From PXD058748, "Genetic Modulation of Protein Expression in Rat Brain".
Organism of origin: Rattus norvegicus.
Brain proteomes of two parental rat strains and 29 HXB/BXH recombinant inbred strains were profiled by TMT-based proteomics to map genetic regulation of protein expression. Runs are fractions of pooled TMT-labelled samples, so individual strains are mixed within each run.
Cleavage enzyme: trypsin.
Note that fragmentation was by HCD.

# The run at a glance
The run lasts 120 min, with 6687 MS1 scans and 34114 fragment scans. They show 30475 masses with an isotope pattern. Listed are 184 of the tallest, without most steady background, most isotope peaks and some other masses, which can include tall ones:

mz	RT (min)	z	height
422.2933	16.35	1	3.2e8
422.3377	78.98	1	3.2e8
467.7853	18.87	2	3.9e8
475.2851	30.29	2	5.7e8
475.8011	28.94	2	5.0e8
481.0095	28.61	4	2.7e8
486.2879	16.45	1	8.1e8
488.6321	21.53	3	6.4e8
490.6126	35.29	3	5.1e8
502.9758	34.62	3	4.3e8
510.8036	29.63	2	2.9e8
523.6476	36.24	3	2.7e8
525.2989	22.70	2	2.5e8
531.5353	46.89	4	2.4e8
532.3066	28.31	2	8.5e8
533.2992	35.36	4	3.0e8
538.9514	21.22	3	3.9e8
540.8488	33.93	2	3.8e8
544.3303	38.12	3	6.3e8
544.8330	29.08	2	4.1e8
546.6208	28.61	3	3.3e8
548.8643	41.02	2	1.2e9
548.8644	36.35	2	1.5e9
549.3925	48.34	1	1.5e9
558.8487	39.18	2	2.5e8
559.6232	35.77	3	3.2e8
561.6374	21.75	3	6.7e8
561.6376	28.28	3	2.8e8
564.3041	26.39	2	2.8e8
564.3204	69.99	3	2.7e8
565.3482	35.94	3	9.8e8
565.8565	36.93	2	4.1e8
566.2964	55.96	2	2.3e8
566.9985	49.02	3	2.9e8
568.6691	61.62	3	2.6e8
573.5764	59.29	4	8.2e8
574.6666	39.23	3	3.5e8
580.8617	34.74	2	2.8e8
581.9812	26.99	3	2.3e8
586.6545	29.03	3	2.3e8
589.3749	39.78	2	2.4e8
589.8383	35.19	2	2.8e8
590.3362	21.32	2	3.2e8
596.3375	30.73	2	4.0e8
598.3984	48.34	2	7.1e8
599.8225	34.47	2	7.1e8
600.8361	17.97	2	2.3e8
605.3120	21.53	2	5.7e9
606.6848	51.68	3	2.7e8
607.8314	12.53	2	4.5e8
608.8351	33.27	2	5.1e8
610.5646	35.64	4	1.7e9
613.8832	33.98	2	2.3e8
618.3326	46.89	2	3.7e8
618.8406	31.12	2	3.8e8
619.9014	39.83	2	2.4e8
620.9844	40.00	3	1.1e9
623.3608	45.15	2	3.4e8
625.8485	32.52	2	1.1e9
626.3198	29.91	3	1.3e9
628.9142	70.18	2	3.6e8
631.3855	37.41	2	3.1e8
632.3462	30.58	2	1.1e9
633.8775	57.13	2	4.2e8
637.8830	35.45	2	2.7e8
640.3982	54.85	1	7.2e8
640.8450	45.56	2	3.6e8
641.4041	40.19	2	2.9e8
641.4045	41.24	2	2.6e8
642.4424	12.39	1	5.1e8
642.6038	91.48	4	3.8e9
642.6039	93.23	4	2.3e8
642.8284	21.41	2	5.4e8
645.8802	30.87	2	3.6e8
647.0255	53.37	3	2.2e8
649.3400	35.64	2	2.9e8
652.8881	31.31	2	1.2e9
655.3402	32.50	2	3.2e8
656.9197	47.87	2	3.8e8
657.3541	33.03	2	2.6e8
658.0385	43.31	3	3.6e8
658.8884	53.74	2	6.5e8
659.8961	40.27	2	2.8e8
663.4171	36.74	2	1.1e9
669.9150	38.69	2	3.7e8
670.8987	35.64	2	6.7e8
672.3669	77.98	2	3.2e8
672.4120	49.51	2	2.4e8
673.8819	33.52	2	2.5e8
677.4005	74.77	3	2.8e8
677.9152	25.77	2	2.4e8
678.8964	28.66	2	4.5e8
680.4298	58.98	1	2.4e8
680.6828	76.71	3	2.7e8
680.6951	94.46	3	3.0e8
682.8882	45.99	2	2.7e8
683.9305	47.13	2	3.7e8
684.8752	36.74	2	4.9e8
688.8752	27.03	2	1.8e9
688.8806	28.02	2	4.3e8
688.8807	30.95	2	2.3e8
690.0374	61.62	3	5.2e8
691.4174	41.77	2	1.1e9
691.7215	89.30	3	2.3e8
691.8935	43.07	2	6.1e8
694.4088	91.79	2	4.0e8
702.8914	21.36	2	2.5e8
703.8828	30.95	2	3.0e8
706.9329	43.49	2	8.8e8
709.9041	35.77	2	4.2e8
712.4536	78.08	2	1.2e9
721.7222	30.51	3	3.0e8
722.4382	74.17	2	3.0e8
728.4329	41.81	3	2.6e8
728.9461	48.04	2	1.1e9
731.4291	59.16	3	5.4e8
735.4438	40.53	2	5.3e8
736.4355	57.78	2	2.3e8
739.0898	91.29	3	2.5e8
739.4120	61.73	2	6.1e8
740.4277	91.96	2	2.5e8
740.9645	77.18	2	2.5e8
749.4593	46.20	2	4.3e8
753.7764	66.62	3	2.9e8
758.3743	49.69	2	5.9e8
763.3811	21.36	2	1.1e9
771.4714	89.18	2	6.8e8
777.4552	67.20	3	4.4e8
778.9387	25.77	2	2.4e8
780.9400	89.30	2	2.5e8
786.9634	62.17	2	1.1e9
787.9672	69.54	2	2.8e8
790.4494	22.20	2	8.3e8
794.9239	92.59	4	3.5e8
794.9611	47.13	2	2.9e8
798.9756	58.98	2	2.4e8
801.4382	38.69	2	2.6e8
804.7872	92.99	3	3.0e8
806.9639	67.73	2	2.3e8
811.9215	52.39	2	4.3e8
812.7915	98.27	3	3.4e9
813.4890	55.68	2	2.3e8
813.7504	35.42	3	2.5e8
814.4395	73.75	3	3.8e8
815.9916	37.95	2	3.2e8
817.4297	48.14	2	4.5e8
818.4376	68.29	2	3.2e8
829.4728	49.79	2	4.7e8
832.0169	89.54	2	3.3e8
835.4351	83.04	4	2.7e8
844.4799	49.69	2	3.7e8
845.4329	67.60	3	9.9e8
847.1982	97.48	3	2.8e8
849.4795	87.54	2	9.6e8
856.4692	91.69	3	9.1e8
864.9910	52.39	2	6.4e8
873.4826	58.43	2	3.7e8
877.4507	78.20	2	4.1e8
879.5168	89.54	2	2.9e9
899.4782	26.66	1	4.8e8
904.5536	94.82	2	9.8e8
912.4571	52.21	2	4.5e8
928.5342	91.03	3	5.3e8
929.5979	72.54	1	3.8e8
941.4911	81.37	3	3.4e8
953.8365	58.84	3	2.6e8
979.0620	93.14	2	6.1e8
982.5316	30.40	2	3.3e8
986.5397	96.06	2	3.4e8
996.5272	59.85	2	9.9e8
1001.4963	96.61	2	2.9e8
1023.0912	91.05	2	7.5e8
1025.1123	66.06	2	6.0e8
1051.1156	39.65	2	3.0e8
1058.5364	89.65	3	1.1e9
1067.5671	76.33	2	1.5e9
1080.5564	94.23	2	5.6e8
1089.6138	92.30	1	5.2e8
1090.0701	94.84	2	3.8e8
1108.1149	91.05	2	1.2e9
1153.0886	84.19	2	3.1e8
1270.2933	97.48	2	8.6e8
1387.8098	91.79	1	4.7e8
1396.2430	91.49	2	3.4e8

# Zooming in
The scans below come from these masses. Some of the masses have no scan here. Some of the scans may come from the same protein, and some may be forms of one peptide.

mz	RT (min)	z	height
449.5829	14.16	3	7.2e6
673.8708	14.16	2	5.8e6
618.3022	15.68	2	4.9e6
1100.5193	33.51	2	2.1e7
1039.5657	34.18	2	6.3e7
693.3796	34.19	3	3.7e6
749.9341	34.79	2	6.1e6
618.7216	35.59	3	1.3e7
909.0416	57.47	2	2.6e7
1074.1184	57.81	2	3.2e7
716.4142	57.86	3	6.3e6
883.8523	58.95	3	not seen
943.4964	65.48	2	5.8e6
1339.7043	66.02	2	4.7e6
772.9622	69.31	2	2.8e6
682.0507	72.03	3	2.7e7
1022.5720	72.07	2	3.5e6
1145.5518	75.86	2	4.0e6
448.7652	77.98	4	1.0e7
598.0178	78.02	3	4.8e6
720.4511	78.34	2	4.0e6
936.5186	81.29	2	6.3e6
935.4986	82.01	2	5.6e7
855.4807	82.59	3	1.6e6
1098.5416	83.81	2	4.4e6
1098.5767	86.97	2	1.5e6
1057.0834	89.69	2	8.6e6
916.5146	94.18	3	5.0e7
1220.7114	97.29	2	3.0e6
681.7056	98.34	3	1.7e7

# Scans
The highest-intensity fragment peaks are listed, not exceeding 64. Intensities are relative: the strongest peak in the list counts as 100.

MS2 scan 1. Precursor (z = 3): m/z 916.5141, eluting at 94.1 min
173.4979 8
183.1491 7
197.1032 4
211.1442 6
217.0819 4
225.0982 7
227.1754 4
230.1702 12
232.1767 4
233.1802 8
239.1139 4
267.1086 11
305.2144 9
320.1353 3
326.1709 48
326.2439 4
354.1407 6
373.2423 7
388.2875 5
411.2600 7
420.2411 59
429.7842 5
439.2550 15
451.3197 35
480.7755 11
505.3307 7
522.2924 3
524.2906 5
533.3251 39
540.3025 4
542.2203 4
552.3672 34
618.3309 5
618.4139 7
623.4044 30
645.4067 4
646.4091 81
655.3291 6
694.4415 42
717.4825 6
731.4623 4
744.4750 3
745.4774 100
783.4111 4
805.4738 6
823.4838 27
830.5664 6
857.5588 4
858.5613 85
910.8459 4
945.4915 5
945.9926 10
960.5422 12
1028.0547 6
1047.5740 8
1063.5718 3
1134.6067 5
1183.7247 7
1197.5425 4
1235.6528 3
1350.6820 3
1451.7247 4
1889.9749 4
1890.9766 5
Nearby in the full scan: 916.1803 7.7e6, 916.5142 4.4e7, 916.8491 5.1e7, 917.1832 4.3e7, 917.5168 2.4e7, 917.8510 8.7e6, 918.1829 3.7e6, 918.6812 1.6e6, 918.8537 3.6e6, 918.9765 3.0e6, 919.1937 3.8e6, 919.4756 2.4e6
Fragment annotation:
  451.32 y(1)+
  552.37 y(2)+
  623.40 y(3)+
  694.44 y(4)+
  823.48 y(5)+
  960.54 y(6)+
  480.78 y(6)++
  1047.57 y(7)+
  524.29 y(7)++
  1134.61 y(8)+
  1235.65 y(9)+
  618.33 y(9)++
  1350.68 y(10)+
  1451.72 y(11)+
  1889.97 y(15)+
  945.49 y(15)++
  420.24 b(1)+
  533.33 b(2)+
  646.41 b(3)+
  745.48 b(4)+
  858.56 b(5)+
  1183.72 b(8)+
  805.47 y(5)-H2O+
  505.33 a(2)+
  618.41 a(3)+
  717.48 a(4)+
  830.57 a(5)+
  910.85 precursor-NH3+++
  183.15 internal-LP-CO
  197.10 internal-SH-CO
  211.14 internal-LP
  217.08 internal-TD
  225.10 internal-SH
  227.18 internal-IL
  239.11 internal-HE-CO
  267.11 internal-HE
  326.17 internal-PLD
  326.24 internal-ILV
  354.14 internal-SHE
  439.26 internal-LPLD
  540.30 internal-PLDLT
  655.33 internal-PLDLTD
  305.21 cleaved tag
  945.99 y(15)++ isotope
  1890.98 y(15)+ isotope
Match: [+304.2071]-DILVLPLDLTDTSSHEAATK[+304.2071] (99%)

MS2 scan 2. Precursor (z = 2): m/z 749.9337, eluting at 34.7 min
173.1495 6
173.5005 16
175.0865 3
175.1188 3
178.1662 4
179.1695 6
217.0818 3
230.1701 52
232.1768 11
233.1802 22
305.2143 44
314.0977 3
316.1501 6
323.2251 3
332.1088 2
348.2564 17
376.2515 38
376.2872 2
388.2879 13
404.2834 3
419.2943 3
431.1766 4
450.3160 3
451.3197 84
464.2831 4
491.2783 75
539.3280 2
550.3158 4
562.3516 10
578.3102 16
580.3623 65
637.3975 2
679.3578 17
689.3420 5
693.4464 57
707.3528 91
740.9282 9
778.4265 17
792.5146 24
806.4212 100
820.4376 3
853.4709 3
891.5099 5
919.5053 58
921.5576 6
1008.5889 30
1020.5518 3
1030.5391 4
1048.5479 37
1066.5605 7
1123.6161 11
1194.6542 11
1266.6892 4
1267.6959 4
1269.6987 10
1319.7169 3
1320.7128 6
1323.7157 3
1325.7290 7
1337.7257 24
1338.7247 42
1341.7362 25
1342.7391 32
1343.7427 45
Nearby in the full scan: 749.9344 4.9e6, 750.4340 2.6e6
Fragment annotation:
  451.32 y(1)+
  580.36 y(2)+
  693.45 y(3)+
  792.51 y(4)+
  921.56 y(5)+
  1008.59 y(6)+
  1123.62 y(7)+
  376.25 b(1)+
  491.28 b(2)+
  578.31 b(3)+
  707.35 b(4)+
  806.42 b(5)+
  919.51 b(6)+
  1048.55 b(7)+
  562.35 y(2)-H2O+
  689.34 b(4)-H2O+
  1030.54 b(7)-H2O+
  348.26 a(1)+
  550.32 a(3)+
  679.36 a(4)+
  778.43 a(5)+
  891.51 a(6)+
  1020.55 a(7)+
  740.93 precursor-H2O++
  217.08 internal-SE
  314.10 internal-DSE-H2O
  316.15 internal-SEV
  332.11 internal-DSE
  431.18 internal-DSEV
  305.21 cleaved tag
Match: [+304.2071]-ADSEVIEK[+304.2071] (99%)

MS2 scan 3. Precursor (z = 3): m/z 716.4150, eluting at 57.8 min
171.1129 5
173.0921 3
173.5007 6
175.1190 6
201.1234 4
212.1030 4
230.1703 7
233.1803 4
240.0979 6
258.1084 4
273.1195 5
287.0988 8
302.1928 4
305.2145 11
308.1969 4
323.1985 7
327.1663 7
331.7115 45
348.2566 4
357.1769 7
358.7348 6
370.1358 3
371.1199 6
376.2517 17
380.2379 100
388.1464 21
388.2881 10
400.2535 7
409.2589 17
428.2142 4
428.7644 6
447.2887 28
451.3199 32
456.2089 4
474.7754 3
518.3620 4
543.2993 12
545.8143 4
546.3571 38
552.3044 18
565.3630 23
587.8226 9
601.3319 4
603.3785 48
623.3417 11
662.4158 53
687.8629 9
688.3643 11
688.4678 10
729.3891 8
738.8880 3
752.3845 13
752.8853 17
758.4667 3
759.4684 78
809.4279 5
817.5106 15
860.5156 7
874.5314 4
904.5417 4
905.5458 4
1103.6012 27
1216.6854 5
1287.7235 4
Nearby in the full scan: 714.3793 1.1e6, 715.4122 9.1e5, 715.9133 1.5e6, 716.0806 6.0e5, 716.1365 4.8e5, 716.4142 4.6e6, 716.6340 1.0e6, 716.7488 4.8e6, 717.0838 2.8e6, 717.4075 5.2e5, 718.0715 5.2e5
Fragment annotation:
  451.32 y(1)+
  565.36 y(2)+
  662.42 y(3)+
  331.71 y(3)++
  759.47 y(4)+
  380.24 y(4)++
  860.52 y(5)+
  376.25 b(1)+
  447.29 b(2)+
  546.36 b(3)+
  603.38 b(4)+
  817.51 b(6)+
  874.53 b(7)+
  1103.60 b(9)+
  1216.69 b(10)+
  1287.72 b(11)+
  323.20 y(3)-NH3++
  348.26 a(1)+
  518.36 a(3)+
  171.11 internal-AV
  173.09 internal-AT
  212.10 internal-PN
  273.12 internal-TGN
  287.10 internal-GND
  388.15 internal-TGND
  305.21 cleaved tag
Match: [+304.2071]-AAVGLTGNDIATPPNK[+304.2071] (99%)

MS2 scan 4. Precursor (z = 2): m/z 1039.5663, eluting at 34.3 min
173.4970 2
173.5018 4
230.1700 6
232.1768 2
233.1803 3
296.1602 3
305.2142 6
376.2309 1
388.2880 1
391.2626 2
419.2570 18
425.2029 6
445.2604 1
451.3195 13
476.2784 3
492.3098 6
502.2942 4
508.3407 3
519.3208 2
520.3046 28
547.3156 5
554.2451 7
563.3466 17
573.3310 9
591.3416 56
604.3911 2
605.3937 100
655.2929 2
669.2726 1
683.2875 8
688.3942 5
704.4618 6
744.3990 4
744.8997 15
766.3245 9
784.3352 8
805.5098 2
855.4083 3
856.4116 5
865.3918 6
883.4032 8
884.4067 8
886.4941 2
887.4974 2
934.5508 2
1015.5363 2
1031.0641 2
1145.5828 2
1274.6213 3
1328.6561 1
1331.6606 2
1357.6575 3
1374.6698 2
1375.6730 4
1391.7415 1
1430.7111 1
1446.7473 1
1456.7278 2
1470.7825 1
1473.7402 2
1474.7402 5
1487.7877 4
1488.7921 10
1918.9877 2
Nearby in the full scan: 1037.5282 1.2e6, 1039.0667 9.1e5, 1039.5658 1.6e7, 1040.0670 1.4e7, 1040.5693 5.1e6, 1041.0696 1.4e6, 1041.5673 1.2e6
Fragment annotation:
  451.32 y(1)+
  508.34 y(2)+
  605.39 y(3)+
  704.46 y(4)+
  805.51 y(5)+
  934.55 y(6)+
  1487.79 y(11)+
  744.40 y(11)++
  419.26 b(1)+
  520.30 b(2)+
  591.34 b(3)+
  688.39 b(4)+
  886.49 b(6)+
  1015.54 b(7)+
  1374.67 b(10)+
  1473.74 b(11)+
  502.29 b(2)-H2O+
  573.33 b(3)-H2O+
  391.26 a(1)+
  492.31 a(2)+
  563.35 a(3)+
  296.16 internal-PPT
  425.20 internal-PPTE
  554.25 internal-PPTEE
  683.29 internal-PPTEEE
  305.21 cleaved tag
  887.50 b(6)+ isotope
Match: [+304.2071]-NTAPPTEEETVPGK[+304.2071] (99%)

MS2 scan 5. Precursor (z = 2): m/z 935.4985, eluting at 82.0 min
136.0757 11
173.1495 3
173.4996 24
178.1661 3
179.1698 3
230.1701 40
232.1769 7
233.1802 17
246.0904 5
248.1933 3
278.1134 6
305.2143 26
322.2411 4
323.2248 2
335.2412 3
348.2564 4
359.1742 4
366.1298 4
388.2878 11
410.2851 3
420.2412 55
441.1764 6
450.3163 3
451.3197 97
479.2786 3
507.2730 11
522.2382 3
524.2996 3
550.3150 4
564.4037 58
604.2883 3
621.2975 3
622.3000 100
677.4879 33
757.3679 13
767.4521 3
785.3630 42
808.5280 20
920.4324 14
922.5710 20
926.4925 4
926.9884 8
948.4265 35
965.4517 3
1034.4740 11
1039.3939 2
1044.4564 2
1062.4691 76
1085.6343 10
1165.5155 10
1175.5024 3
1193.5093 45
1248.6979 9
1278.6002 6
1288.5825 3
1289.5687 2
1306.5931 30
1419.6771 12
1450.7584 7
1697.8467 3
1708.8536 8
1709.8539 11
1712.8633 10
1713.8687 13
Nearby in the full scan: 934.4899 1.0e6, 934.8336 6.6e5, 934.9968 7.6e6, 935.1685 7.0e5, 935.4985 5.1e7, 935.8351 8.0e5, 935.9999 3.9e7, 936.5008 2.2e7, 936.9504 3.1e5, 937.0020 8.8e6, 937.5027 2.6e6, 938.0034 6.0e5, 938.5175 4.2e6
Fragment annotation:
  451.32 y(1)+
  564.40 y(2)+
  677.49 y(3)+
  808.53 y(4)+
  922.57 y(5)+
  1085.63 y(6)+
  1248.70 y(7)+
  1450.76 y(9)+
  420.24 b(1)+
  507.27 b(2)+
  622.30 b(3)+
  785.36 b(4)+
  948.43 b(5)+
  1062.47 b(6)+
  1193.51 b(7)+
  1306.59 b(8)+
  1419.68 b(9)+
  604.29 b(3)-H2O+
  1044.46 b(6)-H2O+
  1175.50 b(7)-H2O+
  1288.58 b(8)-H2O+
  1289.57 b(8)-NH3+
  479.28 a(2)+
  757.37 a(4)+
  920.43 a(5)+
  1034.47 a(6)+
  1165.52 a(7)+
  1278.60 a(8)+
  926.49 precursor-H2O++
  926.99 precursor-NH3++
  246.09 internal-NM
  278.11 internal-YN
  359.17 internal-NML
  366.13 internal-SDY
  441.18 internal-YYN
  522.24 internal-YNML
  136.08 Y immonium
  305.21 cleaved tag
Match: [+304.2071]-DSDYYNMLLK[+304.2071] (99%)

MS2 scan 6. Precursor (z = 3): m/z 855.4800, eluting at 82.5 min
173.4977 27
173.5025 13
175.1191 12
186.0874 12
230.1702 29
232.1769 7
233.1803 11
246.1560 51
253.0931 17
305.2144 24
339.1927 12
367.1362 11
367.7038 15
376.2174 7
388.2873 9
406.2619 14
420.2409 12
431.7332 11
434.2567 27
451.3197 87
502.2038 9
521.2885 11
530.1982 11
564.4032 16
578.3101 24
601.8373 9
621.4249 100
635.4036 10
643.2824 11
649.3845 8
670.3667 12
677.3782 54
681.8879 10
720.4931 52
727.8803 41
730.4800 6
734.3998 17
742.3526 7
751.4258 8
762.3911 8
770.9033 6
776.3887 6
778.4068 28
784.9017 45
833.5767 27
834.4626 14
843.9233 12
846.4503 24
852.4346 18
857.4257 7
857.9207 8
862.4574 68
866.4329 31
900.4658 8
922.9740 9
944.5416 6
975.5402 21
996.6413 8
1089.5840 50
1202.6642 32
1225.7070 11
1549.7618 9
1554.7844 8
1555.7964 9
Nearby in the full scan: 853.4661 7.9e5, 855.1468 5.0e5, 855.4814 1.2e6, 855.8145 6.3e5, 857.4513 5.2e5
Fragment annotation:
  451.32 y(1)+
  564.40 y(2)+
  621.42 y(3)+
  720.49 y(4)+
  833.58 y(5)+
  996.64 y(6)+
  1225.71 y(8)+
  681.89 y(9)++
  944.54 y(14)++
  434.26 b(1)+
  521.29 b(2)+
  578.31 b(3)+
  677.38 b(4)+
  734.40 b(5)+
  862.46 b(6)+
  975.54 b(7)+
  1089.58 b(8)+
  1202.66 b(9)+
  670.37 b(10)++
  727.88 b(11)++
  784.90 b(12)++
  866.43 b(13)++
  922.97 b(14)++
  776.39 b(12)-NH3++
  857.43 b(13)-H2O++
  857.92 b(13)-NH3++
  406.26 a(1)+
  649.38 a(4)+
  834.46 a(6)+
  186.09 internal-GQ
  253.09 internal-HD
  367.14 internal-HDN
  530.20 internal-HDNY
  305.21 cleaved tag
Match: [+304.2071]-ESGVGQINIHDNYLVGLK[+304.2071] (99%)

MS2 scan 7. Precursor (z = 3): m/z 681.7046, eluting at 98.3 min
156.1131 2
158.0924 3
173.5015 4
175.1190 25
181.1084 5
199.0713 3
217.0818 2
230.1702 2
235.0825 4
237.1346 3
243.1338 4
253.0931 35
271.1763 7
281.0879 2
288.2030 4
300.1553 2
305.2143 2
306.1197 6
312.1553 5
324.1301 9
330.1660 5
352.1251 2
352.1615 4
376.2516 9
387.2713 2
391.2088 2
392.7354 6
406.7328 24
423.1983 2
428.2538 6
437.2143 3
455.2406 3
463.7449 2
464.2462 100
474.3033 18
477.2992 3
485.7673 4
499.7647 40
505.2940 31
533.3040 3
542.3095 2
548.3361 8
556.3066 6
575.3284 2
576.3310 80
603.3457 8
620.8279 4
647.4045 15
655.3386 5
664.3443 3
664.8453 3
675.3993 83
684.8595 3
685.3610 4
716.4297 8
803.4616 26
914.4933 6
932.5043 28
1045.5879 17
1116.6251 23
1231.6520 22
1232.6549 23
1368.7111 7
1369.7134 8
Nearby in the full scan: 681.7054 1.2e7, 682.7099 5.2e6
Fragment annotation:
  175.12 y(1)+
  288.20 y(2)+
  387.27 y(3)+
  474.30 y(4)+
  603.35 y(5)+
  716.43 y(6)+
  803.46 y(7)+
  932.50 y(8)+
  1045.59 y(9)+
  1116.63 y(10)+
  1231.65 y(11)+
  1368.71 y(12)+
  684.86 y(12)++
  376.25 b(1)+
  505.29 b(2)+
  576.33 b(3)+
  675.40 b(4)+
  406.73 b(5)++
  464.25 b(6)++
  499.76 b(7)++
  556.31 b(8)++
  620.83 b(9)++
  664.34 b(10)++
  158.09 y(1)-NH3+
  271.18 y(2)-NH3+
  914.49 y(8)-H2O+
  455.24 b(6)-H2O++
  655.34 b(10)-H2O++
  477.30 a(2)+
  548.34 a(3)+
  647.40 a(4)+
  199.07 internal-ES-H2O
  217.08 internal-ES
  237.13 internal-VH
  243.13 internal-LE
  253.09 internal-HD
  300.16 internal-EAV
  312.16 internal-LES-H2O
  324.13 internal-HDA
  330.17 internal-LES
  352.16 internal-VHD
  423.20 internal-AVHD
  437.21 internal-EAVH
  305.21 cleaved tag
  664.85 b(10)++ isotope
  685.36 y(12)++ isotope
  1232.65 y(11)+ isotope
  1369.71 y(12)+ isotope
Match: [+304.2071]-AEAVHDALESLESVLR (99%)

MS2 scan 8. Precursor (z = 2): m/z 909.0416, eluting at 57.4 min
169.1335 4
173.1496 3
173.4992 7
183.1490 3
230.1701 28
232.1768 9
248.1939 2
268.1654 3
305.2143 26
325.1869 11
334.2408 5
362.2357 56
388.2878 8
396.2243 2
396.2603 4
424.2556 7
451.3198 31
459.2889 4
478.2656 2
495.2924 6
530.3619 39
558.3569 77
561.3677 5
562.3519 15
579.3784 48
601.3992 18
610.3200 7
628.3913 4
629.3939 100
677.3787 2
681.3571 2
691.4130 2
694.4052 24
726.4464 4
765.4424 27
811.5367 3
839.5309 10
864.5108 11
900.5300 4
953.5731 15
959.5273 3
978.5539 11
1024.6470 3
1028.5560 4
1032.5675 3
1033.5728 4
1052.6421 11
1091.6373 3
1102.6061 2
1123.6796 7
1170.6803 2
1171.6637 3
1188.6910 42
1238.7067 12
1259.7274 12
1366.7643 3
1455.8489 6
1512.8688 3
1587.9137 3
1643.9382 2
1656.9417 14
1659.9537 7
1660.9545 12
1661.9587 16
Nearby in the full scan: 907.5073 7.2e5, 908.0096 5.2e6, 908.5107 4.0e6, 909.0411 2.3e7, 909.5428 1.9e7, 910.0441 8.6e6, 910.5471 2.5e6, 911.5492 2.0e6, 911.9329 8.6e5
Fragment annotation:
  451.32 y(1)+
  579.38 y(2)+
  694.41 y(3)+
  765.44 y(4)+
  864.51 y(5)+
  978.55 y(6)+
  1091.64 y(7)+
  1188.69 y(8)+
  1259.73 y(9)+
  1455.85 y(11)+
  362.24 b(1)+
  459.29 b(2)+
  558.36 b(3)+
  629.39 b(4)+
  726.45 b(5)+
  839.53 b(6)+
  953.57 b(7)+
  1052.64 b(8)+
  1123.68 b(9)+
  1238.71 b(10)+
  1366.76 b(11)+
  561.37 y(2)-H2O+
  562.35 y(2)-NH3+
  677.38 y(3)-NH3+
  1170.68 y(8)-H2O+
  1171.66 y(8)-NH3+
  334.24 a(1)+
  530.36 a(3)+
  601.40 a(4)+
  811.54 a(6)+
  1024.65 a(8)+
  900.53 precursor-NH3++
  268.17 internal-PVA
  325.19 internal-PLN
  396.22 internal-APLN
  424.26 internal-PLNV
  495.29 internal-PLNVA
  610.32 internal-PLNVAD
  305.21 cleaved tag
Match: [+304.2071]-GPVAPLNVADQK[+304.2071] (99%)

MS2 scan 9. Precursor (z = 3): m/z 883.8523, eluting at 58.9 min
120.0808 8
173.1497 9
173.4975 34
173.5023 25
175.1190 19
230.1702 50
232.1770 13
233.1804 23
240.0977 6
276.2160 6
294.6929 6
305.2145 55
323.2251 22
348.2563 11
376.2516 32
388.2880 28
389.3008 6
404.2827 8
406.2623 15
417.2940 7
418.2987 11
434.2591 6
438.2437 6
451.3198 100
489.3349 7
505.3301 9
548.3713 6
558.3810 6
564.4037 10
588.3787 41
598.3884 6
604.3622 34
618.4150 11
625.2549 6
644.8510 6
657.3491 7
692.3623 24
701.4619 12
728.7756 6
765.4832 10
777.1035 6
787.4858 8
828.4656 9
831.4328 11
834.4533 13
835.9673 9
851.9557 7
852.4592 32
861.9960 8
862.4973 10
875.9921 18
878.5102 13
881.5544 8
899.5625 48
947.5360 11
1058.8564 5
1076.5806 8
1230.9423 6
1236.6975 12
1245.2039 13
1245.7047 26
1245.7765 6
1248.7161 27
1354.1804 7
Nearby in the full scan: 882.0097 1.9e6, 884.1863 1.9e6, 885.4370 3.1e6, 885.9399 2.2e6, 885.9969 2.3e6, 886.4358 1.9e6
Fragment annotation:
  451.32 y(1)+
  588.38 y(2)+
  294.69 y(2)++
  701.46 y(3)+
  899.56 y(5)+
  787.49 y(8)++
  376.25 b(1)+
  489.33 b(2)+
  604.36 b(3)+
  834.45 b(5)+
  947.54 b(6)+
  1076.58 b(7)+
  875.99 b(10)++
  881.55 y(5)-H2O+
  348.26 a(1)+
  305.21 cleaved tag
Match: [+304.2071]-ALDETLENQK[+304.2071]PTLHK[+304.2071] (99%)

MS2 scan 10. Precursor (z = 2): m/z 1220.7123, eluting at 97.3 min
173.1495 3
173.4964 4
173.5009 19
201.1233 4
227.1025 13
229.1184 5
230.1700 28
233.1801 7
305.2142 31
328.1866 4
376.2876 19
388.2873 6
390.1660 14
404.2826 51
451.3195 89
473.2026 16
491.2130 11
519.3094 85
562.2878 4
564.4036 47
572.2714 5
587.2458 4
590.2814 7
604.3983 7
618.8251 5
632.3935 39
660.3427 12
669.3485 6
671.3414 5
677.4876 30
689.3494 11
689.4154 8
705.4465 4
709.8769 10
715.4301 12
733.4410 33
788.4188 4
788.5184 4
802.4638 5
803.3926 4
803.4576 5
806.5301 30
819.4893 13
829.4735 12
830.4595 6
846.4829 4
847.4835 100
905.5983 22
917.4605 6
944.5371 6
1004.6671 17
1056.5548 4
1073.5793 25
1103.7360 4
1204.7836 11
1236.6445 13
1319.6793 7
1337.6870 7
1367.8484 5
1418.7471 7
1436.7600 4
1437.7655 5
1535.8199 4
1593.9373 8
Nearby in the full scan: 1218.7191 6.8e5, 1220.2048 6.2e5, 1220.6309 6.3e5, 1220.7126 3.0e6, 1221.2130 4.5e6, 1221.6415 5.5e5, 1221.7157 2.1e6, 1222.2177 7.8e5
Fragment annotation:
  451.32 y(1)+
  564.40 y(2)+
  677.49 y(3)+
  806.53 y(4)+
  905.60 y(5)+
  1004.67 y(6)+
  1103.74 y(7)+
  1204.78 y(8)+
  1367.85 y(9)+
  1593.94 y(11)+
  404.28 b(1)+
  519.31 b(2)+
  632.39 b(3)+
  733.44 b(4)+
  847.48 b(5)+
  944.54 b(6)+
  1073.58 b(7)+
  1236.64 b(8)+
  1337.69 b(9)+
  1436.76 b(10)+
  1535.82 b(11)+
  788.52 y(4)-H2O+
  715.43 b(4)-H2O+
  829.47 b(5)-H2O+
  830.46 b(5)-NH3+
  1056.55 b(7)-NH3+
  1319.68 b(9)-H2O+
  1418.75 b(10)-H2O+
  376.29 a(1)+
  604.40 a(3)+
  705.45 a(4)+
  819.49 a(5)+
  201.12 internal-TV
  227.10 internal-PE
  229.12 internal-DL
  328.19 internal-VVE
  390.17 internal-PEY
  491.21 internal-PEYT
  590.28 internal-PEYTV
  689.35 internal-PEYTVV
  305.21 cleaved tag
  1437.77 b(10)+ isotope
Match: [+304.2071]-VDLTNPEYTVVVEIIK[+304.2071] (99%)

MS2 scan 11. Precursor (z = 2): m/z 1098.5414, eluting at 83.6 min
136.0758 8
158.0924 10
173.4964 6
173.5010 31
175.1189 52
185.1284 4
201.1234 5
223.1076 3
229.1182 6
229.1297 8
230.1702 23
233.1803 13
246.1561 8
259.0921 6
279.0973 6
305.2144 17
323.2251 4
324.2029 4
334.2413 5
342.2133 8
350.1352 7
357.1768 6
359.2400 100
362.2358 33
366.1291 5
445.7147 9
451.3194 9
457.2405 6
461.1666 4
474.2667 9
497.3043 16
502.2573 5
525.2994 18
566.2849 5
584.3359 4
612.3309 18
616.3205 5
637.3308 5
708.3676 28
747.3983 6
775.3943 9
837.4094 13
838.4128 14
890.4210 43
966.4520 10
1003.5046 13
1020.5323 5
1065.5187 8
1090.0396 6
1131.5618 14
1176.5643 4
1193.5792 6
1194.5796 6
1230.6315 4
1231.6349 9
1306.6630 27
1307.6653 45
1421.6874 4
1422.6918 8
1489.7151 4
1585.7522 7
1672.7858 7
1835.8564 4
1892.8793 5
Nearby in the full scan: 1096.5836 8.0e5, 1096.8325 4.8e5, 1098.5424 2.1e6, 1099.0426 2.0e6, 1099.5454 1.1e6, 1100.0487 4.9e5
Fragment annotation:
  175.12 y(1)+
  246.16 y(2)+
  359.24 y(3)+
  474.27 y(4)+
  637.33 y(5)+
  708.37 y(6)+
  837.41 y(7)+
  966.45 y(8)+
  1065.52 y(9)+
  1193.58 y(10)+
  1306.66 y(11)+
  1421.69 y(12)+
  362.24 b(1)+
  525.30 b(2)+
  612.33 b(3)+
  775.39 b(4)+
  890.42 b(5)+
  1003.50 b(6)+
  1131.56 b(7)+
  1230.63 b(8)+
  158.09 y(1)-NH3+
  229.13 y(2)-NH3+
  342.21 y(3)-NH3+
  457.24 y(4)-NH3+
  334.24 a(1)+
  497.30 a(2)+
  584.34 a(3)+
  747.40 a(4)+
  185.13 internal-LA
  201.12 internal-DL-CO
  229.12 internal-DL
  259.09 internal-EE
  279.10 internal-YD
  350.14 internal-AYD
  357.18 internal-DLQ
  366.13 internal-SYD
  136.08 Y immonium
  305.21 cleaved tag
  838.41 y(7)+ isotope
  1194.58 y(10)+ isotope
Match: [+304.2071]-GYSYDLQVEEAYDLAR (99%)

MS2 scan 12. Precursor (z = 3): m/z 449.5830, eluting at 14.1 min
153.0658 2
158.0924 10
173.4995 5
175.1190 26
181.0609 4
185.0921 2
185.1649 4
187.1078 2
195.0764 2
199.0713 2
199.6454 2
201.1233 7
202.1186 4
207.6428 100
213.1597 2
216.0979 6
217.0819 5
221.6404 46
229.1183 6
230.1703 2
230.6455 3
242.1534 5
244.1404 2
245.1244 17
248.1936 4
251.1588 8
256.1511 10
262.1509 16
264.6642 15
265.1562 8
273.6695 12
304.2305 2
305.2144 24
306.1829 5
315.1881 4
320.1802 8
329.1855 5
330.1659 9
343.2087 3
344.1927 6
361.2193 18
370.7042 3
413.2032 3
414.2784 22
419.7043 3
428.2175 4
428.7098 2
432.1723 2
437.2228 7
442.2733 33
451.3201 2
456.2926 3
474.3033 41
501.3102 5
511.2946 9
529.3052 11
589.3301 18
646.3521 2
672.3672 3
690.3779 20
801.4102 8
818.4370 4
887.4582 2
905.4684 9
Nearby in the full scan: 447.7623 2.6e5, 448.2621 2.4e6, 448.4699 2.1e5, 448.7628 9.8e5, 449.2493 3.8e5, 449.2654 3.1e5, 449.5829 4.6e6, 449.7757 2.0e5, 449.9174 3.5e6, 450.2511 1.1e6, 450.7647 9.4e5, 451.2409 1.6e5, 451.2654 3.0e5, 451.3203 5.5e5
Fragment annotation:
  175.12 y(1)+
  262.15 y(2)+
  361.22 y(3)+
  474.30 y(4)+
  589.33 y(5)+
  690.38 y(6)+
  818.44 y(7)+
  905.47 y(8)+
  442.27 b(1)+
  221.64 b(1)++
  529.31 b(2)+
  265.16 b(2)++
  329.19 b(3)++
  437.22 b(5)++
  158.09 y(1)-NH3+
  244.14 y(2)-H2O+
  245.12 y(2)-NH3+
  343.21 y(3)-H2O+
  344.19 y(3)-NH3+
  456.29 y(4)-H2O+
  672.37 y(6)-H2O+
  801.41 y(7)-NH3+
  887.46 y(8)-H2O+
  511.29 b(2)-H2O+
  256.15 b(2)-H2O++
  320.18 b(3)-H2O++
  370.70 b(4)-H2O++
  428.22 b(5)-H2O++
  428.71 b(5)-NH3++
  414.28 a(1)+
  501.31 a(2)+
  185.16 internal-LV-CO
  187.11 internal-VS
  199.07 internal-TD-H2O
  201.12 internal-DL-CO
  213.16 internal-LV
  216.10 internal-SQ
  217.08 internal-TD
  229.12 internal-DL
  330.17 internal-TDL
  432.17 internal-SQTD
  305.21 cleaved tag
Match: [+304.2071]-HSQTDLVSR (99%)

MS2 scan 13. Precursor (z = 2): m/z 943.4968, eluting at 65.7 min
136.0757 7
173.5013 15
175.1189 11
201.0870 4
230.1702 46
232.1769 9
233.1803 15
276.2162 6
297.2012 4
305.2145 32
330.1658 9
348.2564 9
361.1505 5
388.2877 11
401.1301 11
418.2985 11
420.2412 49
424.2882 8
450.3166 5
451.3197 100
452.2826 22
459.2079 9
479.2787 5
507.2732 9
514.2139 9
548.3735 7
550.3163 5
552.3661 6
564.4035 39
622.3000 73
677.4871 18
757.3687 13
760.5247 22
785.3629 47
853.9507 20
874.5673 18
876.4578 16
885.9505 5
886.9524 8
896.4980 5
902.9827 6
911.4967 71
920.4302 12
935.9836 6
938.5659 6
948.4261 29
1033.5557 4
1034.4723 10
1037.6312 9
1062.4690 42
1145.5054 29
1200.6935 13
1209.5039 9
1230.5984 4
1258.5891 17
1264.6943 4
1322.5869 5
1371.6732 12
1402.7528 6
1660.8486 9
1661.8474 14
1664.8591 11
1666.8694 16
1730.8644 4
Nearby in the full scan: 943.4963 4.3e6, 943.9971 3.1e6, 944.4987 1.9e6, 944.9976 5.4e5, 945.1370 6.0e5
Against scan 5, this peptide measures about 16.00 Da heavier. Shared peaks include that scan's b(2)+, b(3)+, b(4)+, b(5)+, b(6)+, y(1)+, y(2)+ and y(3)+. Moved by the same mass: scan 5's b(7)+ to 1209.50, b(8)+ to 1322.59, y(5)+ to 938.57, y(7)+ to 1264.69.
Fragment annotation:
  451.32 y(1)+
  564.40 y(2)+
  677.49 y(3)+
  938.57 y(5)+
  1264.69 y(7)+
  420.24 b(1)+
  507.27 b(2)+
  622.30 b(3)+
  785.36 b(4)+
  948.43 b(5)+
  1062.47 b(6)+
  1209.50 b(7)+
  1322.59 b(8)+
  760.52 y(4)-CH4SO+
  874.57 y(5)-CH4SO+
  1037.63 y(6)-CH4SO+
  1200.69 y(7)-CH4SO+
  1402.75 y(9)-CH4SO+
  1145.51 b(7)-CH4SO+
  1258.59 b(8)-CH4SO+
  1371.67 b(9)-CH4SO+
  479.28 a(2)+
  757.37 a(4)+
  920.43 a(5)+
  1034.47 a(6)+
  911.50 precursor-CH4SO++
  136.08 Y immonium
  305.21 cleaved tag
Match: [+304.2071]-DSDYYNM[+15.9949]LLK[+304.2071] (99%)

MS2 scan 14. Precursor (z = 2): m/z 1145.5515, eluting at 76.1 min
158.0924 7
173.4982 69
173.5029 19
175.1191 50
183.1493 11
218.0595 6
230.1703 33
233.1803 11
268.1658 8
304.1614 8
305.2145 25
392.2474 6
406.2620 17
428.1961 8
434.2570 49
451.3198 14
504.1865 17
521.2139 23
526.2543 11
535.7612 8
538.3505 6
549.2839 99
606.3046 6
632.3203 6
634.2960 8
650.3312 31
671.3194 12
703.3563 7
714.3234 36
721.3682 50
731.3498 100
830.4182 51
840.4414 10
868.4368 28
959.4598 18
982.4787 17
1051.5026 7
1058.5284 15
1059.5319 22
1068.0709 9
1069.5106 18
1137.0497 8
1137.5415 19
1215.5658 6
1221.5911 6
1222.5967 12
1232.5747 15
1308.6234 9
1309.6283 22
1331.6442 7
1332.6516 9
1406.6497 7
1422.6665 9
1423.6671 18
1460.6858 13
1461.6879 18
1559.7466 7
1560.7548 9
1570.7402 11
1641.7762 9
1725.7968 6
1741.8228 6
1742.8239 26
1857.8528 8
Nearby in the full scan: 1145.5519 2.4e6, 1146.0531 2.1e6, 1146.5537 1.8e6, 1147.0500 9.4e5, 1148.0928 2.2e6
Fragment annotation:
  175.12 y(1)+
  304.16 y(2)+
  521.21 y(4)+
  634.30 y(5)+
  731.35 y(6)+
  830.42 y(7)+
  959.46 y(8)+
  1058.53 y(9)+
  1221.59 y(10)+
  1308.62 y(11)+
  1422.67 y(12)+
  1741.82 y(15)+
  434.26 b(1)+
  549.28 b(2)+
  650.33 b(3)+
  721.37 b(4)+
  868.44 b(5)+
  982.48 b(6)+
  1069.51 b(7)+
  1232.57 b(8)+
  1331.64 b(9)+
  1460.69 b(10)+
  1559.75 b(11)+
  158.09 y(1)-NH3+
  504.19 y(4)-NH3+
  714.32 y(6)-NH3+
  632.32 b(3)-H2O+
  703.36 b(4)-H2O+
  1051.50 b(7)-H2O+
  406.26 a(1)+
  840.44 a(5)+
  218.06 internal-GC[+57.0215]
  268.17 internal-PIG
  428.20 internal-PIGC[+57.0215]
  305.21 cleaved tag
  1332.65 b(9)+ isotope
  1461.69 b(10)+ isotope
  1560.75 b(11)+ isotope
Match: [+304.2071]-EDTAFNSYVEVPIGC[+57.0215]ER (99%)

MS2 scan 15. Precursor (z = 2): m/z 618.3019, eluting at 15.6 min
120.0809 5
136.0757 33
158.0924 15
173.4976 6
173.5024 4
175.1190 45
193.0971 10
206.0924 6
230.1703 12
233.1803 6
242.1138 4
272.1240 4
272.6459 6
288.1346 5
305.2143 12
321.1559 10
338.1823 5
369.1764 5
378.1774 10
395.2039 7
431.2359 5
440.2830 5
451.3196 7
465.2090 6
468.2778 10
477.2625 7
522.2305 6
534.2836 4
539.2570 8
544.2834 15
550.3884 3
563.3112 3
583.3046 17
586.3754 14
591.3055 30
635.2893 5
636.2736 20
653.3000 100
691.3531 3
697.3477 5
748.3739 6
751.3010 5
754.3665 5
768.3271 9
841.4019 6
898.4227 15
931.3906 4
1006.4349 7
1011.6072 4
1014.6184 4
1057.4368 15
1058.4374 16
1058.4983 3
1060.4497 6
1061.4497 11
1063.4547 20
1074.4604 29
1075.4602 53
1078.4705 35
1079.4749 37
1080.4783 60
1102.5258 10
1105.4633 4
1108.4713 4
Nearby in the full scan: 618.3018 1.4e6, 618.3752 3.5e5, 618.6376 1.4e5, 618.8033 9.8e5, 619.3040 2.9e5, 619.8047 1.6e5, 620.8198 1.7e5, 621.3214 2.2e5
Fragment annotation:
  175.12 y(1)+
  338.18 y(2)+
  395.20 y(3)+
  539.26 y(5)+
  653.30 y(6)+
  768.33 y(7)+
  468.28 b(1)+
  583.30 b(2)+
  697.35 b(3)+
  754.37 b(4)+
  841.40 b(5)+
  898.42 b(6)+
  158.09 y(1)-NH3+
  321.16 y(2)-NH3+
  378.18 y(3)-NH3+
  465.21 y(4)-NH3+
  522.23 y(5)-NH3+
  635.29 y(6)-H2O+
  636.27 y(6)-NH3+
  751.30 y(7)-NH3+
  440.28 a(1)+
  136.08 Y immonium
  305.21 cleaved tag
Match: [+304.2071]-YDNGSGYR (99%)

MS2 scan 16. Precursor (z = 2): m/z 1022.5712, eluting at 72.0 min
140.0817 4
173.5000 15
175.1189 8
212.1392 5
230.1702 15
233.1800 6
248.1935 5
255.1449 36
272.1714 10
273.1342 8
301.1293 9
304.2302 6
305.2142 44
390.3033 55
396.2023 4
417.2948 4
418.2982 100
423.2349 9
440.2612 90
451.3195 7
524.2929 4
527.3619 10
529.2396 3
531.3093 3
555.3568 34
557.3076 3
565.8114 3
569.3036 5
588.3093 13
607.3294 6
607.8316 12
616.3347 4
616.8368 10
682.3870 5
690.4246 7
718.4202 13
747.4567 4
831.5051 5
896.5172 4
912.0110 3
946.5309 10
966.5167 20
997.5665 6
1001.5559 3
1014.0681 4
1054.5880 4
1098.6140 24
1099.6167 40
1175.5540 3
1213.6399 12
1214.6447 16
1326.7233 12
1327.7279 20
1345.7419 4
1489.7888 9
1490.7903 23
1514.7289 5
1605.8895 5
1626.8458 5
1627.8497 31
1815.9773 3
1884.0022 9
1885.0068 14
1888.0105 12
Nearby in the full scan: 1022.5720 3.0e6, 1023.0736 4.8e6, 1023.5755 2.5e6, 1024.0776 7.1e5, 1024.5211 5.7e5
Fragment annotation:
  175.12 y(1)+
  272.17 y(2)+
  440.26 y(4)+
  569.30 y(5)+
  682.39 y(6)+
  896.52 y(8)+
  997.57 y(9)+
  1098.61 y(10)+
  1213.64 y(11)+
  607.33 y(11)++
  1326.72 y(12)+
  1489.79 y(13)+
  1626.85 y(14)+
  418.30 b(1)+
  555.36 b(2)+
  718.42 b(3)+
  831.51 b(4)+
  946.53 b(5)+
  255.14 y(2)-NH3+
  423.23 y(4)-NH3+
  565.81 b(7)-H2O++
  616.33 b(8)-H2O++
  390.30 a(1)+
  527.36 a(2)+
  690.42 a(3)+
  1014.07 precursor-NH3++
  273.13 internal-HY-CO
  301.13 internal-HY
  529.24 internal-HYLD
  305.21 cleaved tag
  1214.64 y(11)+ isotope
Match: [+304.2071]-IHYLDTTTLIEPAPR (99%)

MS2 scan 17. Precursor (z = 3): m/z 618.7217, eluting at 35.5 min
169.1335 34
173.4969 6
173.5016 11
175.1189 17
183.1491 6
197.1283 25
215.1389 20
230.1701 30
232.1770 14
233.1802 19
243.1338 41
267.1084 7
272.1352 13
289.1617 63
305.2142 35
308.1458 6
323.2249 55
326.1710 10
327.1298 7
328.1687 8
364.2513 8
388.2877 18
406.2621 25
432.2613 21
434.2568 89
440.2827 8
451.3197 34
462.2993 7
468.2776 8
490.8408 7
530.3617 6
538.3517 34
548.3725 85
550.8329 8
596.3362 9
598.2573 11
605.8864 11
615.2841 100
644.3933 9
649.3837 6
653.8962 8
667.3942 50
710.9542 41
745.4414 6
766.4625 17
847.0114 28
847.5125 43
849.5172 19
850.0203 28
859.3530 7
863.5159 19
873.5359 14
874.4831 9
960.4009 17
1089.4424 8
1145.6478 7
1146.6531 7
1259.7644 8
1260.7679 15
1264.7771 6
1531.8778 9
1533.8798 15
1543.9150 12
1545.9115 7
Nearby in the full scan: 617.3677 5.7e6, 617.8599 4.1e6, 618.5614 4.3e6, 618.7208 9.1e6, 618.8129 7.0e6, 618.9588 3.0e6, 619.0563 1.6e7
Fragment annotation:
  451.32 y(1)+
  548.37 y(2)+
  490.84 y(3)++
  605.89 y(5)++
  710.95 y(7)++
  434.26 b(1)+
  644.39 b(3)+
  745.44 b(4)+
  874.48 b(5)+
  653.90 b(6)++
  530.36 y(2)-H2O+
  406.26 a(1)+
  873.54 internal-PLTEK[+304.2071]
  305.21 cleaved tag
Match: [+304.2071]-EPLTEK[+304.2071]PK[+304.2071] (99%)

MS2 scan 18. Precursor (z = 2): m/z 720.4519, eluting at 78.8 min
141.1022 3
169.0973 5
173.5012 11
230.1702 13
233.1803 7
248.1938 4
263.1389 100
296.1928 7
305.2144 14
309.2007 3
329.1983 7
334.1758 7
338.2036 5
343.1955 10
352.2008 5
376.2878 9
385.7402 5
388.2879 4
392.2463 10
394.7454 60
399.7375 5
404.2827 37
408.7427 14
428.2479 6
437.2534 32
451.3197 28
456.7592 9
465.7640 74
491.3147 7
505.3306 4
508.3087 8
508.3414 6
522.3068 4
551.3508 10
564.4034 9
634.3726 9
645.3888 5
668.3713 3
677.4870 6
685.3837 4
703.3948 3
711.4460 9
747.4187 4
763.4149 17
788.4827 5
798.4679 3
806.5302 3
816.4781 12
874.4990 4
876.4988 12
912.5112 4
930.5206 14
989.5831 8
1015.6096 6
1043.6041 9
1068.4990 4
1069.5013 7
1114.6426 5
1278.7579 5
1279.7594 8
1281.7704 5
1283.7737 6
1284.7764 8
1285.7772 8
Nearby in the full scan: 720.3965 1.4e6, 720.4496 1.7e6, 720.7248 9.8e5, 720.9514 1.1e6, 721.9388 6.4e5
Fragment annotation:
  451.32 y(1)+
  564.40 y(2)+
  677.49 y(3)+
  806.53 y(4)+
  392.25 b(1)+
  505.33 b(2)+
  634.37 b(3)+
  763.41 b(4)+
  876.50 b(5)+
  989.58 b(6)+
  711.45 precursor-H2O++
  305.21 cleaved tag
Match: [+304.2071]-SLEELIK[+304.2071] (90%); [+304.2071]-SLEEILK[+304.2071] (5%)

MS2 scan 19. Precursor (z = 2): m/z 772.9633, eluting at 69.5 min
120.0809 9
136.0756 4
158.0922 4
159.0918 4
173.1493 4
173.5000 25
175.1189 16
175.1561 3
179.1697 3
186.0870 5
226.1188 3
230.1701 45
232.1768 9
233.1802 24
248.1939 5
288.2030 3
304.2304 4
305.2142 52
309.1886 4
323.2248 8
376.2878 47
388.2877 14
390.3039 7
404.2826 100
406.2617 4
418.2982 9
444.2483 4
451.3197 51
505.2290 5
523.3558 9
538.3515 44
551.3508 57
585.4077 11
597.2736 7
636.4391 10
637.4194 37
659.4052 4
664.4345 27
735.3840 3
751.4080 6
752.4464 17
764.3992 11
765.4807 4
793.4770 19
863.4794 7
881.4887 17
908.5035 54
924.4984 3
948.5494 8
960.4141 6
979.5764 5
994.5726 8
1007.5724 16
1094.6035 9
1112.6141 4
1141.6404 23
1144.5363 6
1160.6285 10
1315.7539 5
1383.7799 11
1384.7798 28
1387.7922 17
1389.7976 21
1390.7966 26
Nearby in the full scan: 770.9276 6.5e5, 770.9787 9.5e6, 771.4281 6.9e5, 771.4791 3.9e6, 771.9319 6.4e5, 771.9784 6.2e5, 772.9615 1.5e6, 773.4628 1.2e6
Fragment annotation:
  451.32 y(1)+
  538.35 y(2)+
  637.42 y(3)+
  752.45 y(4)+
  881.49 y(5)+
  994.57 y(6)+
  1141.64 y(7)+
  404.28 b(1)+
  551.35 b(2)+
  664.43 b(3)+
  793.48 b(4)+
  908.50 b(5)+
  1007.57 b(6)+
  1094.60 b(7)+
  863.48 y(5)-H2O+
  376.29 a(1)+
  523.36 a(2)+
  636.44 a(3)+
  765.48 a(4)+
  979.58 a(6)+
  505.23 internal-FIED
  120.08 F immonium
  305.21 cleaved tag
Match: [+304.2071]-VFIEDVSK[+304.2071] (99%)

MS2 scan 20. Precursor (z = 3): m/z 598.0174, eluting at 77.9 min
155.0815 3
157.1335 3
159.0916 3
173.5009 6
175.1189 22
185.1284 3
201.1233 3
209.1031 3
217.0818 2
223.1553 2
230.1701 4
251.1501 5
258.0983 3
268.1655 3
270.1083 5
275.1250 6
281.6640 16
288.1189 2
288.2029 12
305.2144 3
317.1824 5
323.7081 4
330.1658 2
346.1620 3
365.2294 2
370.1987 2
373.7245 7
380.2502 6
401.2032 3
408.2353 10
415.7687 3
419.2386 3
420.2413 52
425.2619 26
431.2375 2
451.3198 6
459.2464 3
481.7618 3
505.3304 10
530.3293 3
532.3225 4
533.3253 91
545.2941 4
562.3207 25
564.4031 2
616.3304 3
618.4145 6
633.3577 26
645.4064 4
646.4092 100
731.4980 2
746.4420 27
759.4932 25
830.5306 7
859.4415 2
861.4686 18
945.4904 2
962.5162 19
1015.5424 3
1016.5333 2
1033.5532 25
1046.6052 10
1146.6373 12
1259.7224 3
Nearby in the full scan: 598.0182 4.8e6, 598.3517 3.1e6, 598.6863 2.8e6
Fragment annotation:
  175.12 y(1)+
  288.20 y(2)+
  425.26 y(3)+
  562.32 y(4)+
  281.66 y(4)++
  633.36 y(5)+
  317.18 y(5)++
  746.44 y(6)+
  373.72 y(6)++
  861.47 y(7)+
  431.24 y(7)++
  962.52 y(8)+
  481.76 y(8)++
  1033.55 y(9)+
  1146.64 y(10)+
  1259.72 y(11)+
  420.24 b(1)+
  533.33 b(2)+
  646.41 b(3)+
  759.49 b(4)+
  830.53 b(5)+
  1046.61 b(7)+
  408.24 y(3)-NH3+
  545.29 y(4)-NH3+
  616.33 y(5)-NH3+
  945.49 y(8)-NH3+
  1015.54 y(9)-H2O+
  1016.53 y(9)-NH3+
  505.33 a(2)+
  618.41 a(3)+
  731.50 a(4)+
  157.13 internal-LA-CO
  185.13 internal-LA
  209.10 internal-AH
  217.08 internal-TD
  223.16 internal-HL-CO
  251.15 internal-HL
  270.11 internal-ATD-H2O
  275.13 internal-HH
  288.12 internal-ATD
  330.17 internal-TDL
  346.16 internal-AHH
  401.20 internal-LATD
  459.25 internal-LAHH
  305.21 cleaved tag
Match: [+304.2071]-DIILATDLAHHLR (99%)

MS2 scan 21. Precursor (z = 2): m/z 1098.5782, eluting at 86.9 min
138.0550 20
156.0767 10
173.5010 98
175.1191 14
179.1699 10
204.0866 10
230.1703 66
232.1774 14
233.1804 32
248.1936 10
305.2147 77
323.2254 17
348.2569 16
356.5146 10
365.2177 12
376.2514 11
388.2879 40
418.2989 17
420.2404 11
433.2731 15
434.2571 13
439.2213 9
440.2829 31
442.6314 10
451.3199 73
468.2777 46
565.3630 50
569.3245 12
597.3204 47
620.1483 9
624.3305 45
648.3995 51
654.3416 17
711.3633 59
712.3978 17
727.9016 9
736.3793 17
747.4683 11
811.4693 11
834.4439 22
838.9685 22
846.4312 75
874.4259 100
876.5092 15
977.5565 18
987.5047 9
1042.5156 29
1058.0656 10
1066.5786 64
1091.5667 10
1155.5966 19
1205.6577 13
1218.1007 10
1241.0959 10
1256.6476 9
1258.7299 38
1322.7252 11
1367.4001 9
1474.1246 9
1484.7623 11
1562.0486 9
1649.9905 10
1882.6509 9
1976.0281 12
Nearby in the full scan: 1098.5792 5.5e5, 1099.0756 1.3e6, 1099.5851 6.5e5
Fragment annotation:
  451.32 y(1)+
  565.36 y(2)+
  712.40 y(3)+
  811.47 y(4)+
  1322.73 y(9)+
  468.28 b(1)+
  597.32 b(2)+
  654.34 b(3)+
  711.36 b(4)+
  874.43 b(5)+
  1042.52 b(7)+
  1155.60 b(8)+
  1256.65 b(9)+
  1484.76 b(11)+
  648.40 y(3)-CH4SO+
  747.47 y(4)-CH4SO+
  876.51 y(5)-CH4SO+
  977.56 y(6)-CH4SO+
  1258.73 y(9)-CH4SO+
  440.28 a(1)+
  569.32 a(2)+
  846.43 a(5)+
  1066.58 precursor-CH4SO++
  305.21 cleaved tag
Match: [+304.2071]-YEGGYPALTEVM[+15.9949]NK[+304.2071] (99%)

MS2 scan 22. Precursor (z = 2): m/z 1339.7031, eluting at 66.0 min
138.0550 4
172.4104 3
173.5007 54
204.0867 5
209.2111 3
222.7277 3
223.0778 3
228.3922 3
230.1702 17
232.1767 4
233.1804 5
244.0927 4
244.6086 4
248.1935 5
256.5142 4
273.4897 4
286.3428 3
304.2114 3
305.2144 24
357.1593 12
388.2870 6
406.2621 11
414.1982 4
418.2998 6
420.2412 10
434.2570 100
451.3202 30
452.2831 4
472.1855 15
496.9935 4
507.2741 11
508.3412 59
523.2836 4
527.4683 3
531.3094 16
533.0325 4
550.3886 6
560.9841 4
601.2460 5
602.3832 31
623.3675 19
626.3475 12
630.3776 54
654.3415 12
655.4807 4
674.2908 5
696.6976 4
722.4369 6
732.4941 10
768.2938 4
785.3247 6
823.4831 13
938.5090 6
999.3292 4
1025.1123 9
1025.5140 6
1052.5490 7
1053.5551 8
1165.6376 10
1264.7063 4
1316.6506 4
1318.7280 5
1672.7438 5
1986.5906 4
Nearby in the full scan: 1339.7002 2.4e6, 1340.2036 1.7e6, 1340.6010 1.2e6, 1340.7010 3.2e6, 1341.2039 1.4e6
Fragment annotation:
  451.32 y(1)+
  508.34 y(2)+
  623.37 y(3)+
  722.44 y(4)+
  823.48 y(5)+
  938.51 y(6)+
  1052.55 y(7)+
  1165.64 y(8)+
  1264.71 y(9)+
  434.26 b(1)+
  531.31 b(2)+
  630.38 b(3)+
  406.26 a(1)+
  602.38 a(3)+
  244.09 internal-QD
  357.16 internal-PMQ
  472.19 internal-PMQD
  305.21 cleaved tag
  1053.56 y(7)+ isotope
Match: [+304.2071]-EPVPMQDQGQVLNDTVDGK[+304.2071] (99%)

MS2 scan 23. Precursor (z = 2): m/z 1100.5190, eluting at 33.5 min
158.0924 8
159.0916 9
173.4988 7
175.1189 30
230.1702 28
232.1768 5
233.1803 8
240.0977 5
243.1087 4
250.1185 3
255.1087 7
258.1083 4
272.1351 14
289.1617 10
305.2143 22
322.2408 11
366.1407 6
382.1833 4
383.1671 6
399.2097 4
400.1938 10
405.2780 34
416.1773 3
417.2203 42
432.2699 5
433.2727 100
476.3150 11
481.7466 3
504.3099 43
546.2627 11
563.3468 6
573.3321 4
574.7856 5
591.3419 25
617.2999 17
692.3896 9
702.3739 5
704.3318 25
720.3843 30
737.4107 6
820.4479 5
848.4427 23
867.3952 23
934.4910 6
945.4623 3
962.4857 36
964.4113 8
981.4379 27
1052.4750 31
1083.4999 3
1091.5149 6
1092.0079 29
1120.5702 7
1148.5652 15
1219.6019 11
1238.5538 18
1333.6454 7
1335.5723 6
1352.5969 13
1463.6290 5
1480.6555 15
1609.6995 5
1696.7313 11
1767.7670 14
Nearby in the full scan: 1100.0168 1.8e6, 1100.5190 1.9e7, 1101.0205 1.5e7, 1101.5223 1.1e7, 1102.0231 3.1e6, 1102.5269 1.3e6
Fragment annotation:
  175.12 y(1)+
  289.16 y(2)+
  417.22 y(3)+
  546.26 y(4)+
  617.30 y(5)+
  704.33 y(6)+
  867.40 y(7)+
  981.44 y(8)+
  1052.48 y(9)+
  1238.55 y(10)+
  1352.60 y(11)+
  1480.66 y(12)+
  1609.70 y(13)+
  1696.73 y(14)+
  1767.77 y(15)+
  433.27 b(1)+
  504.31 b(2)+
  591.34 b(3)+
  720.38 b(4)+
  848.44 b(5)+
  962.49 b(6)+
  1148.57 b(7)+
  1219.60 b(8)+
  1333.65 b(9)+
  158.09 y(1)-NH3+
  272.14 y(2)-NH3+
  399.21 y(3)-H2O+
  400.19 y(3)-NH3+
  964.41 y(8)-NH3+
  1335.57 y(11)-NH3+
  1463.63 y(12)-NH3+
  573.33 b(3)-H2O+
  702.37 b(4)-H2O+
  945.46 b(6)-NH3+
  405.28 a(1)+
  476.32 a(2)+
  563.35 a(3)+
  692.39 a(4)+
  820.45 a(5)+
  934.49 a(6)+
  1120.57 a(7)+
  1091.51 precursor-H2O++
  1092.01 precursor-NH3++
  240.10 internal-EQ-H2O
  243.11 internal-QN
  258.11 internal-EQ
  416.18 internal-ASEQ
  159.09 W immonium
  305.21 cleaved tag
Match: [+304.2071]-QASEQNWANYSAEQNR (99%)

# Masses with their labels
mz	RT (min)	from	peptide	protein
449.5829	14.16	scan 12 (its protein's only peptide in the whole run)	[+304.2071]-HSQTDLVSR	Tp53i11 (rests on one peptide)
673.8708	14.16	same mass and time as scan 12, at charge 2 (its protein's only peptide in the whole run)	[+304.2071]-HSQTDLVSR	Tp53i11 (rests on one peptide)
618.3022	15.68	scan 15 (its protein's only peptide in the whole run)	[+304.2071]-YDNGSGYR	Dhx9 (rests on one peptide)
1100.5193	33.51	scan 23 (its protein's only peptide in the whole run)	[+304.2071]-QASEQNWANYSAEQNR	Gja1 (rests on one peptide)
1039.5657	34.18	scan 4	[+304.2071]-NTAPPTEEETVPGK[+304.2071]	Map4
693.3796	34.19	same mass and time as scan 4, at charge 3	[+304.2071]-NTAPPTEEETVPGK[+304.2071]	Map4
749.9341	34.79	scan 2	[+304.2071]-ADSEVIEK[+304.2071]	Utrn
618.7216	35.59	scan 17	[+304.2071]-EPLTEK[+304.2071]PK[+304.2071]	Nefh
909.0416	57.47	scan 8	[+304.2071]-GPVAPLNVADQK[+304.2071]	Slc12a2
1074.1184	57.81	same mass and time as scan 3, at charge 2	[+304.2071]-AAVGLTGNDIATPPNK[+304.2071]	Map4
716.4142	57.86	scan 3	[+304.2071]-AAVGLTGNDIATPPNK[+304.2071]	Map4
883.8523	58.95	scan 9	[+304.2071]-ALDETLENQK[+304.2071]PTLHK[+304.2071]	Utrn
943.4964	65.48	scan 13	[+304.2071]-DSDYYNM[+15.9949]LLK[+304.2071]	Ap2b1
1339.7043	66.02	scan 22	[+304.2071]-EPVPMQDQGQVLNDTVDGK[+304.2071]	Rasa1
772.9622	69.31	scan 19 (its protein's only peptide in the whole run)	[+304.2071]-VFIEDVSK[+304.2071]	Ass1 (rests on one peptide)
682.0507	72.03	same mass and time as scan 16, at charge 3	[+304.2071]-IHYLDTTTLIEPAPR	Crkl
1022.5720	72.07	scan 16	[+304.2071]-IHYLDTTTLIEPAPR	Crkl
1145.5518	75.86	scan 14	[+304.2071]-EDTAFNSYVEVPIGC[+57.0215]ER	Plxna4
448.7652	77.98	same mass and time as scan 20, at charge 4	[+304.2071]-DIILATDLAHHLR	Pde2a
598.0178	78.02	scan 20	[+304.2071]-DIILATDLAHHLR	Pde2a
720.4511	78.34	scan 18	[+304.2071]-SLEELIK[+304.2071]	Utrn
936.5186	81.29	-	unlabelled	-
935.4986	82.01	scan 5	[+304.2071]-DSDYYNMLLK[+304.2071]	Ap2b1
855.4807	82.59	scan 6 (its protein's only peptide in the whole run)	[+304.2071]-ESGVGQINIHDNYLVGLK[+304.2071]	Kank1 (rests on one peptide)
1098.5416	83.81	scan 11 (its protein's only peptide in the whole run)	[+304.2071]-GYSYDLQVEEAYDLAR	Psmb5 (rests on one peptide)
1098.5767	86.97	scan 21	[+304.2071]-YEGGYPALTEVM[+15.9949]NK[+304.2071]	Nipsnap2
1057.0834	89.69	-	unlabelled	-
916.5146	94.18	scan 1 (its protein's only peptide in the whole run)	[+304.2071]-DILVLPLDLTDTSSHEAATK[+304.2071]	Dhrs7 (rests on one peptide)
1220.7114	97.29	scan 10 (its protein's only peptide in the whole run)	[+304.2071]-VDLTNPEYTVVVEIIK[+304.2071]	THUMP domain containing 1 (A0ABK0LET2) (rests on one peptide)
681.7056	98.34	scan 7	[+304.2071]-AEAVHDALESLESVLR	Utrn

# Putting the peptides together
- Scans 2, 7, 9 and 18: 4 peptides of Utrophin (Utrn, G3V7L1). These scans cover residues 952-966, 1023-1030, 1266-1281 and 2554-2560 of its 3419 residues.
- Scans 3 and 4: 2 peptides of Microtubule-associated protein 4 (Map4, Q5M7W5). These scans cover residues 334-347 and 648-663 of its 1057 residues.